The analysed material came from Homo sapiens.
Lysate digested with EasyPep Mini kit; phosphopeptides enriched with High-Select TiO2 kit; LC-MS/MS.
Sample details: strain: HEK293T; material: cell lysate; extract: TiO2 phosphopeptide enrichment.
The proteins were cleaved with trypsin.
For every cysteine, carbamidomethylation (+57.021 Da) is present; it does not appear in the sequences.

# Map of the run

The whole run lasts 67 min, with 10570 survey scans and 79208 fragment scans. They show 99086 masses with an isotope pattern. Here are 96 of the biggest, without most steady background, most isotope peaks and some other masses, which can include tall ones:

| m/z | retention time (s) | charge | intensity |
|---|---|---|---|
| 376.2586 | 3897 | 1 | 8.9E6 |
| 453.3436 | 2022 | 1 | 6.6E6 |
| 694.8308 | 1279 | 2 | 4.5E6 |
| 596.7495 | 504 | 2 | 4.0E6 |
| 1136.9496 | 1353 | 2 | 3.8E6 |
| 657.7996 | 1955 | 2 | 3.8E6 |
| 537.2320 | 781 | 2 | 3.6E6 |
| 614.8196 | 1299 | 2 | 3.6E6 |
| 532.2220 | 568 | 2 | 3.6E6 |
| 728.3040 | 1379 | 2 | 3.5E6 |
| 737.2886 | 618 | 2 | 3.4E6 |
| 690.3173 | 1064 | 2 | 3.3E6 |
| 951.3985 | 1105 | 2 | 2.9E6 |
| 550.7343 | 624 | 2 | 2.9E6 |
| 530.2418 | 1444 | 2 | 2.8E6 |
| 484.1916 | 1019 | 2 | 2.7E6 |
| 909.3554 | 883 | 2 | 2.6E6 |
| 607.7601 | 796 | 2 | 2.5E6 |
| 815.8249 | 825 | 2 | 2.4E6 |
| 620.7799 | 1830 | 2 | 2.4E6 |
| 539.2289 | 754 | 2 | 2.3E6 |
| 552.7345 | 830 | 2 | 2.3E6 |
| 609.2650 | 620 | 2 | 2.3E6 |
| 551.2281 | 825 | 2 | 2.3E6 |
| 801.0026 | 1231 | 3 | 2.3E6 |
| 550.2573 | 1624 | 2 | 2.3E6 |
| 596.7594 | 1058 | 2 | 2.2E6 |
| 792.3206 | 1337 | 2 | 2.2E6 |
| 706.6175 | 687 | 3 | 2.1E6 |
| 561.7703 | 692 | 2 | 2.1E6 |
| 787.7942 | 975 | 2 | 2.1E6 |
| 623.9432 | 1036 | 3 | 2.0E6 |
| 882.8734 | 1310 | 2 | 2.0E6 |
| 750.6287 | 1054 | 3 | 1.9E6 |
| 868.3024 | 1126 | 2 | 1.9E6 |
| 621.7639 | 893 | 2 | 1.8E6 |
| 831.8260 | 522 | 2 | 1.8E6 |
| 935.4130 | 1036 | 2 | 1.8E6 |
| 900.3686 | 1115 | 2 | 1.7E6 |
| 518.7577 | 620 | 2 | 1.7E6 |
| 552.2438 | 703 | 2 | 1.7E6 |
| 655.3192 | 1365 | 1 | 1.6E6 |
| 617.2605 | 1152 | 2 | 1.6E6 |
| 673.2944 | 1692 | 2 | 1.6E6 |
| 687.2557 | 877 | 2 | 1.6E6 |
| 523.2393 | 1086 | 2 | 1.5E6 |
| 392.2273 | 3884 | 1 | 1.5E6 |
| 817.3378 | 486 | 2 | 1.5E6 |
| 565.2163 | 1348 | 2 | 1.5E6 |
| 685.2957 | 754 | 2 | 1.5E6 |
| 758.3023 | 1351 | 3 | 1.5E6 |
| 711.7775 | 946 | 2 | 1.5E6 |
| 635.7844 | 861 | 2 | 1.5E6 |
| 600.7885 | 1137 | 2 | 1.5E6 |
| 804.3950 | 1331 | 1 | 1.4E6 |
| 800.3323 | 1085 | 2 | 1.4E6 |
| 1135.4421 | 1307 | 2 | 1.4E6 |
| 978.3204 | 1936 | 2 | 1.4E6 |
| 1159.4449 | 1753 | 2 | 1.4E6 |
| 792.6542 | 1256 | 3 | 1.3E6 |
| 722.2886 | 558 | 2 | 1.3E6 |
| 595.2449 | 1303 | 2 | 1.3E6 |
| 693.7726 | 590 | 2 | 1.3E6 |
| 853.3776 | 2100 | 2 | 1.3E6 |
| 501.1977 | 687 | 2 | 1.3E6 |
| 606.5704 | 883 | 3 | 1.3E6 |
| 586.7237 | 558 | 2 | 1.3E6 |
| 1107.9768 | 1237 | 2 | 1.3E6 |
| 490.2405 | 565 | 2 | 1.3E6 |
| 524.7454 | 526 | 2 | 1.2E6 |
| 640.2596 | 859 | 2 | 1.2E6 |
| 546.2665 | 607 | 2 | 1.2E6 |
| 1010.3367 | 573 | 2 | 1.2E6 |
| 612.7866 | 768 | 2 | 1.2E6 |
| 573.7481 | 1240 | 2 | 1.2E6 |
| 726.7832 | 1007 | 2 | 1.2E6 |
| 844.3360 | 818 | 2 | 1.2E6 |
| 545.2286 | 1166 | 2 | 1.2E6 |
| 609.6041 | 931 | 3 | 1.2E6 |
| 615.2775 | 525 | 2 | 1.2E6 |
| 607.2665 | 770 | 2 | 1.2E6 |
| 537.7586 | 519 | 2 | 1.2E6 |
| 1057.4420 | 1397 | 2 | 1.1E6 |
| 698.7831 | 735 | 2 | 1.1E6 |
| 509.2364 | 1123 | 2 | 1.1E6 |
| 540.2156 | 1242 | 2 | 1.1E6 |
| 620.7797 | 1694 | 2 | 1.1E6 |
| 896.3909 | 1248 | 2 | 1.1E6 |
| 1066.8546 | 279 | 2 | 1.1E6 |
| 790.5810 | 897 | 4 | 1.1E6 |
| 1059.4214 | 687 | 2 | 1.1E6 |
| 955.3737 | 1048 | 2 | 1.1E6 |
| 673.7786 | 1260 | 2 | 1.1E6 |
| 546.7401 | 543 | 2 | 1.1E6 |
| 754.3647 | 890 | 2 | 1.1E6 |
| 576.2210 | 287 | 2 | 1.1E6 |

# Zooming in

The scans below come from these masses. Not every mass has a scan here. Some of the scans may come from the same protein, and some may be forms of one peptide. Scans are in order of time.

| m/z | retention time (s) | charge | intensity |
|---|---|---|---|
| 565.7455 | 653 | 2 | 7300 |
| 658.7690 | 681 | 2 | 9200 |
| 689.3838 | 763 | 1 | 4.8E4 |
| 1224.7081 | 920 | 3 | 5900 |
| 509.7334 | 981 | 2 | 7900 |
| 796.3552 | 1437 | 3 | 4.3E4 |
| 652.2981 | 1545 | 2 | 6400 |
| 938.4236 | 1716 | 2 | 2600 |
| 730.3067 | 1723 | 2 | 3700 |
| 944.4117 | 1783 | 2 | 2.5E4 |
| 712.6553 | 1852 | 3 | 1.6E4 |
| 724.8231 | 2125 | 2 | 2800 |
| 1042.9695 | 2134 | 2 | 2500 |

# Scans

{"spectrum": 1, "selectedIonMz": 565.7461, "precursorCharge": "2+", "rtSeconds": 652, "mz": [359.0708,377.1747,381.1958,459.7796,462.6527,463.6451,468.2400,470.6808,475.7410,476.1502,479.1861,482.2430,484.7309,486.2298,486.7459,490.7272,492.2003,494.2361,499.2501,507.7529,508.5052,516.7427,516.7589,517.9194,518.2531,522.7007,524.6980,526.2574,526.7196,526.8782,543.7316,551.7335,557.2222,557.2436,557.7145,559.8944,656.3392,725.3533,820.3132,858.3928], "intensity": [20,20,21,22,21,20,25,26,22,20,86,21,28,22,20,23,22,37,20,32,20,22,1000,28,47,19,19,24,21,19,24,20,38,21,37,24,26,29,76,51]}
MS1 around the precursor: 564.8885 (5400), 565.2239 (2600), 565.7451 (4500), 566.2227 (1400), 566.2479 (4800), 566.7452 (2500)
Peak identities:
377.1747  y_3
381.1958  y_6++
482.2430  y_8++
492.2003  y_4
516.7589  precursor-H3PO4++
557.2222  precursor-NH3++
656.3392  b_6-H3PO4
858.3928  b_8-H3PO4
Leading candidate: S(ph)TTRLDSDR
ID confidence: 0.95
Protein: Afadin (AFDN, P55196)

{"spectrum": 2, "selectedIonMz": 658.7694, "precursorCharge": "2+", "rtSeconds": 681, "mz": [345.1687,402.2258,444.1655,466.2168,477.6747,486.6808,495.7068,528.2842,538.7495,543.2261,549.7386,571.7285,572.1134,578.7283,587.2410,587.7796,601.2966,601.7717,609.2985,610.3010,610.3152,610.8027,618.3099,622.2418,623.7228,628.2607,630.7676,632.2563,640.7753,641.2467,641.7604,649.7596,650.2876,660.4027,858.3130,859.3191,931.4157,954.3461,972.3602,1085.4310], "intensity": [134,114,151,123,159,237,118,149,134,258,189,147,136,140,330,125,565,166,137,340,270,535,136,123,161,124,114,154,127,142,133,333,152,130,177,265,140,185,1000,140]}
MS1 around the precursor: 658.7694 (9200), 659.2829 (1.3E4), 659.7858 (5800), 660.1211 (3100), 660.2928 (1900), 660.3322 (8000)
Peak identities:
477.6747  y_7-H2O++
486.6808  y_7++
543.2261  y_8++
649.7596  precursor-H2O++
858.3130  y_6
954.3461  y_7-H2O
972.3602  y_7
1085.4310  y_8
Leading candidate: GSSLNDTY(ph)HSR
ID confidence: 0.90
Protein: E3 ubiquitin-protein ligase MARCHF7 (MARCHF7, Q9H992)

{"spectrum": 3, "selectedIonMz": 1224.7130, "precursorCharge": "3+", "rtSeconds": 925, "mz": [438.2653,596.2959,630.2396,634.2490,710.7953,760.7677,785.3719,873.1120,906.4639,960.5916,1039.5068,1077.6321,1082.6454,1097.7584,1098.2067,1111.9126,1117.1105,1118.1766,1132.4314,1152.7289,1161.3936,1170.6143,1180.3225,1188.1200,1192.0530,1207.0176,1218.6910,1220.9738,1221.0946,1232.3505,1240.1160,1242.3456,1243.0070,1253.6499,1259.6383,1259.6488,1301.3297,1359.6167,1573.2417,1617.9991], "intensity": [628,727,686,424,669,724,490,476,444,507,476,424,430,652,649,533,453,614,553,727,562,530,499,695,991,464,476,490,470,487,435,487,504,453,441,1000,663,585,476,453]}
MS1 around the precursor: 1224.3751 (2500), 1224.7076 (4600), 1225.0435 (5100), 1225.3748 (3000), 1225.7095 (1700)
Peak identities: none made
Leading candidate: none found

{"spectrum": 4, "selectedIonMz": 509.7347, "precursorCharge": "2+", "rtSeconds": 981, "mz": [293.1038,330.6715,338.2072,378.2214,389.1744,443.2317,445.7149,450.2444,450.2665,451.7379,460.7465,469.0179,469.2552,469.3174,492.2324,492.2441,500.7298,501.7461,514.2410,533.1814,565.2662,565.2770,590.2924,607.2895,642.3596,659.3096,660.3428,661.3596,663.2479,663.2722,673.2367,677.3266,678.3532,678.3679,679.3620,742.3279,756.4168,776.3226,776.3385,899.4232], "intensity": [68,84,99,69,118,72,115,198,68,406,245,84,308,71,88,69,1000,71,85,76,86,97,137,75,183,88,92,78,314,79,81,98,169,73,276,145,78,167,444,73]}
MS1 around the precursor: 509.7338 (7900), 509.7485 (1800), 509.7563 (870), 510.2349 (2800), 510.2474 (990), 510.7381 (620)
Peak identities:
338.2072  b_3-H2O
450.2444  y_4-H3PO4
460.7465  precursor-H3PO4++
500.7298  precursor-H2O++
565.2770  y_5-H3PO4
590.2924  b_5-H2O
663.2479  y_5
677.3266  b_6-H3PO4
678.3532  y_6-H3PO4
776.3385  y_6
Leading candidate: ELIDHS(ph)PK
ID confidence: 0.99
Protein: NADH dehydrogenase [ubiquinone] 1 beta subcomplex subunit 5, mitochondrial (NDUFB5, O43674)

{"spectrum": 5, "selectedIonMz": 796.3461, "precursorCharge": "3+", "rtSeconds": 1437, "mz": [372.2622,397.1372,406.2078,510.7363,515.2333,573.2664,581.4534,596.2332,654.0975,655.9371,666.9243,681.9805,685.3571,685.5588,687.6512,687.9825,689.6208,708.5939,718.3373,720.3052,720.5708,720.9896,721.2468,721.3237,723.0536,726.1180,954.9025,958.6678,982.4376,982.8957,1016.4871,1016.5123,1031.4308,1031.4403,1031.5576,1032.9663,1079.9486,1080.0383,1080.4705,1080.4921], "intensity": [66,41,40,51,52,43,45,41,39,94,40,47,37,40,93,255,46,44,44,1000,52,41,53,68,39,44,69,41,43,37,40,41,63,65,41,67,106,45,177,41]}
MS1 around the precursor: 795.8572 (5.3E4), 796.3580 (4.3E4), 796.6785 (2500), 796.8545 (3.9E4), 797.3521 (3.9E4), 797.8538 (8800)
Peak identities:
372.2622  y_3
573.2664  y_10++
720.3052  y_19+++
982.4376  y_18-H3PO4++
982.8957  y_17++
1016.4871  y_9
1031.4308  y_18++
1079.9486  y_19++
1080.4921  y_20-H3PO4++
Leading candidate: EVPPPPAEES(ph)EEEDDDGLPKK
ID confidence: 0.90
Protein: Anthrax toxin receptor 1 (ANTXR1, Q9H6X2)

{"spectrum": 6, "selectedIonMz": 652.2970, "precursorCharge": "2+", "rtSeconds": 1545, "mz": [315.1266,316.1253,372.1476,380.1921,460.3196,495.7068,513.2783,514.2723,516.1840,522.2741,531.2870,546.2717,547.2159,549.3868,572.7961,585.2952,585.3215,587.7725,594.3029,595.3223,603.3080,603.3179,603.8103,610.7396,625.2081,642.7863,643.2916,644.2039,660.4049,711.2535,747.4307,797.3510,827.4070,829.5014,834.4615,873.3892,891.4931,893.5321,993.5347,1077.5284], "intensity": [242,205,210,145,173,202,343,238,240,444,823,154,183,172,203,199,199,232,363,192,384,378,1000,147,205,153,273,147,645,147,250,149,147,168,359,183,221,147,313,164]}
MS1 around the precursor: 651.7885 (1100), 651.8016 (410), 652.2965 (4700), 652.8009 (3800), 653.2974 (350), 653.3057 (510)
Peak identities:
315.1266  b_4-H3PO4
372.1476  b_5-H3PO4
531.2870  y_11-H3PO4++
603.3080  precursor-H3PO4++
643.2916  precursor-H2O++
644.2039  b_7
660.4049  y_6
747.4307  y_7
834.4615  y_8
891.4931  y_9
Leading candidate: SGS(ph)TGSSLSVSVR
ID confidence: 0.50
Next best: SGST(ph)GSSLSVSVR [0.35]; S(ph)GSTGSSLSVSVR [0.05]
The peaks do not settle the modification site.
Protein: Brefeldin A-inhibited guanine nucleotide-exchange protein 3 (ARFGEF3, Q5TH69)

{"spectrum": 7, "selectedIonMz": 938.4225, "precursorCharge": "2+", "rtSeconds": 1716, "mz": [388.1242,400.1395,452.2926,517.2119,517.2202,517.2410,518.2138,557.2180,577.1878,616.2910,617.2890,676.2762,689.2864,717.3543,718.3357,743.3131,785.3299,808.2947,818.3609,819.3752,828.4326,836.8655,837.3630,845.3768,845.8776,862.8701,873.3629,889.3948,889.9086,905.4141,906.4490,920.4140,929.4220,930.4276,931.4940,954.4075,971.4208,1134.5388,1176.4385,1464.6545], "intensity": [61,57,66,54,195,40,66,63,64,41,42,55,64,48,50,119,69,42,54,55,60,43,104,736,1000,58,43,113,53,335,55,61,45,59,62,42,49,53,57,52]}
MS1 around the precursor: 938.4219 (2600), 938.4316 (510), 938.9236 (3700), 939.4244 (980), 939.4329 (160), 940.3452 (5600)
Peak identities:
400.1395  y_2-H2O
517.2202  y_3
557.2180  int PESNE
616.2910  y_4
743.3131  b_7
836.8655  y_14-NH3++
845.3768  y_14++
845.8776  y_14++ 13C
905.4141  y_7
929.4220  precursor-H2O++
954.4075  b_9-NH3
971.4208  b_9
Leading candidate: VSPESNEDISTTVVY(ph)R
ID confidence: 0.90
Protein: Isoform 3 of Glutaminase kidney isoform, mitochondrial (GLS, O94925-3)

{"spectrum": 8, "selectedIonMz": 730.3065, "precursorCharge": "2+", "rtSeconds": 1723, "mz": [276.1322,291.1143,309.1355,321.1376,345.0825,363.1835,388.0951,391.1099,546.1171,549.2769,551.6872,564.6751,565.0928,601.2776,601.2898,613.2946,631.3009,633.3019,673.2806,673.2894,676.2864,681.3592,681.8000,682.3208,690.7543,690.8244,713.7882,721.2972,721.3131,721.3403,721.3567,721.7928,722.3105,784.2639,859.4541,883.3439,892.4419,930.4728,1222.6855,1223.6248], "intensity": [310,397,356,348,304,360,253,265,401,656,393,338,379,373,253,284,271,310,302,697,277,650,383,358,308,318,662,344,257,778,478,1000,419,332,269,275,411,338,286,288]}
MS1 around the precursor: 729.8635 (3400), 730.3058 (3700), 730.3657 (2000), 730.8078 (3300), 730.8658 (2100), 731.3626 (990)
Peak identities:
673.2894  y_10++
721.2972  precursor-H2O++
721.7928  precursor-NH3++
784.2639  y_5
883.3439  y_6
892.4419  b_8-H2O
Leading candidate: NPIDHVSFY(ph)CK
ID confidence: 0.85
Protein: Deoxynucleoside triphosphate triphosphohydrolase SAMHD1 (SAMHD1, Q9Y3Z3)

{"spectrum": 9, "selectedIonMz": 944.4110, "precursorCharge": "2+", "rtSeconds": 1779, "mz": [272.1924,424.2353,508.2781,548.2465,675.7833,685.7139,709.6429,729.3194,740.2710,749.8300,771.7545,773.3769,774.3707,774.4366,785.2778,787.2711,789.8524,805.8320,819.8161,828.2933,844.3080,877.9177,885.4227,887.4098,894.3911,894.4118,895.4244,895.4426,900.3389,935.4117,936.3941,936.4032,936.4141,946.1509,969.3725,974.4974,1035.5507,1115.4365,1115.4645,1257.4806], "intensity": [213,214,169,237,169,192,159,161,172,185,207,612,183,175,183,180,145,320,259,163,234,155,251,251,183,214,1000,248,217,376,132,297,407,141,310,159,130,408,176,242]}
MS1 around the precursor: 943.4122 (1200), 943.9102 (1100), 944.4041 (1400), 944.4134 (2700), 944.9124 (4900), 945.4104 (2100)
Peak identities:
740.2710  b_6
773.3769  y_7
895.4244  precursor-H3PO4++
935.4117  precursor-H2O++
1115.4365  b_9
Leading candidate: KNSS(ph)QDDLFPTSDTPR
ID confidence: 0.35
Next best: KNS(ph)SQDDLFPTSDTPR [0.25]
The peaks do not settle the modification site.
Protein: RNA polymerase II-associated protein 3 (RPAP3, Q9H6T3), if the peptide is right

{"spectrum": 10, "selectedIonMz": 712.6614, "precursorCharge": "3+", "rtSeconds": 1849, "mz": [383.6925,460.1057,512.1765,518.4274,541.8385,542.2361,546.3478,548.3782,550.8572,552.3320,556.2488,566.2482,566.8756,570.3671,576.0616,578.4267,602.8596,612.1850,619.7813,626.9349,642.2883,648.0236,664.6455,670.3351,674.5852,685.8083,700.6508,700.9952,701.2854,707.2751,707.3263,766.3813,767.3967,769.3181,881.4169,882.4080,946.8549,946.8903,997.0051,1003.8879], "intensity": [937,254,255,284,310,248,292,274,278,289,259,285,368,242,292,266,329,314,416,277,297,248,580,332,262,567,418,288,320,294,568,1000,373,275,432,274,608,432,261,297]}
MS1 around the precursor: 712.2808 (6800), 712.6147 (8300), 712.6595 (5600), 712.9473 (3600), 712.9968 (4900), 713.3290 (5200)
Peak identities:
383.6925  y_6++
556.2488  y_4
619.7813  b_11-NH3++
664.6455  y_16+++
685.8083  b_12++
766.3813  y_6
881.4169  y_7
882.4080  y_14++
Leading candidate: GSLDY(ph)RPLTTADPIDEHR
ID confidence: 0.50
Next best: GSLDYRPLT(ph)TADPIDEHR [0.05]
The peaks do not settle the modification site.
Protein: Kinesin-like protein KIF2A (KIF2A, O00139), if the peptide is right

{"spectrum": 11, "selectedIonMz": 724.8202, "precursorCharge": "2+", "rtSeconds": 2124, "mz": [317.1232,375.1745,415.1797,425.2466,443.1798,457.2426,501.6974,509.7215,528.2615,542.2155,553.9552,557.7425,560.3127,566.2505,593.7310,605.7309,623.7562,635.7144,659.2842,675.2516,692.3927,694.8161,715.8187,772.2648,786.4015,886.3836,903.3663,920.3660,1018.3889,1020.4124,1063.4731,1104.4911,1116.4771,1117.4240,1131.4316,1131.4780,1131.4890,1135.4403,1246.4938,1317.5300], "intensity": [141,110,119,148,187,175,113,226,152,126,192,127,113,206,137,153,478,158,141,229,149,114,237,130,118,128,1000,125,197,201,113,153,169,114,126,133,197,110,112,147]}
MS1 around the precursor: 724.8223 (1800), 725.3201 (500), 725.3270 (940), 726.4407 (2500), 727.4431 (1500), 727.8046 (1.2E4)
Peak identities:
415.1797  int DIDA
443.1798  b_8-H2O++
528.2615  y_5-H2O
542.2155  b_5-H2O
566.2505  b_10++
623.7562  b_11++
659.2842  b_12++
675.2516  b_6
715.8187  precursor-H2O++
772.2648  b_7-H2O
903.3663  b_8
1018.3889  b_9
1131.4780  b_10
1246.4938  b_11
1317.5300  b_12
Leading candidate: SDNKDDDIDIDAI
ID confidence: 0.99
Protein: Eukaryotic translation initiation factor 5 (EIF5, P55010)

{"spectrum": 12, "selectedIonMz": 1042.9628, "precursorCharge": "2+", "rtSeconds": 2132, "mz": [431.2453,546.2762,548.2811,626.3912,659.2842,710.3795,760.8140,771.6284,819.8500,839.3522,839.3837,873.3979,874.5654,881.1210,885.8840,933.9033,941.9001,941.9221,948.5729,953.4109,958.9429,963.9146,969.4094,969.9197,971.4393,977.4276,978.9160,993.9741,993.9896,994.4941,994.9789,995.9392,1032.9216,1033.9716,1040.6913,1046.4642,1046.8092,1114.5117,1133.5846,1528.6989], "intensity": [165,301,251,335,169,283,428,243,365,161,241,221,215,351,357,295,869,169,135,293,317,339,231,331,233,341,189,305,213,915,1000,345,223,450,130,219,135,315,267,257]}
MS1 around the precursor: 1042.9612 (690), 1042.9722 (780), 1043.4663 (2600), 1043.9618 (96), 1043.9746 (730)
Peak identities:
431.2453  y_4
546.2762  y_5
819.8500  y_14-H2O++
839.3522  b_7
941.9001  b_16++
953.4109  b_8
977.4276  b_17++
993.9741  precursor-H3PO4++
1033.9716  precursor-H2O++
1114.5117  y_10-H2O
Leading candidate: VETVKS(ph)DNKDDDIDIDAI
ID confidence: 0.65
Next best: VET(ph)VKSDNKDDDIDIDAI [0.25]
The peaks do not settle the modification site.
Protein: Eukaryotic translation initiation factor 5 (EIF5, P55010)

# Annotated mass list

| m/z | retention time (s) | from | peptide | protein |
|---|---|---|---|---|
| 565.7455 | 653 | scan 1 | S(ph)TTRLDSDR | AFDN |
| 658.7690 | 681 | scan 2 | GSSLNDTY(ph)HSR | MARCHF7 |
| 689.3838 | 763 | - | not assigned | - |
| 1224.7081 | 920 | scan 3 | not assigned | - |
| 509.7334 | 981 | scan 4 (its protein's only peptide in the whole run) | ELIDHS(ph)PK | NDUFB5 (rests on one peptide) |
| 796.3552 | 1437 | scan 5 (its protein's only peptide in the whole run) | EVPPPPAEES(ph)EEEDDDGLPKK | ANTXR1 (rests on one peptide) |
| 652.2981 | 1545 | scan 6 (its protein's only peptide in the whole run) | SGS(ph)TGSSLSVSVR (site uncertain) | ARFGEF3 (rests on one peptide) |
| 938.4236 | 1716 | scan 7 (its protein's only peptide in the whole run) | VSPESNEDISTTVVY(ph)R | GLS (rests on one peptide) |
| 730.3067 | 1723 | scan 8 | NPIDHVSFY(ph)CK | SAMHD1 |
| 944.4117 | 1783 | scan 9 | KNSS(ph)QDDLFPTSDTPR (only a guess) | RPAP3, if the peptide is right |
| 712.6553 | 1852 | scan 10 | GSLDY(ph)RPLTTADPIDEHR (uncertain) | KIF2A, if the peptide is right |
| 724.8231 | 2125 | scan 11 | SDNKDDDIDIDAI | EIF5 |
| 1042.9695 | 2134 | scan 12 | VETVKS(ph)DNKDDDIDIDAI (site uncertain) | EIF5 |

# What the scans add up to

- Scans 11 and 12: 2 peptides of Eukaryotic translation initiation factor 5 (EIF5, P55010). These scans cover residues 414-431 of its 431 residues.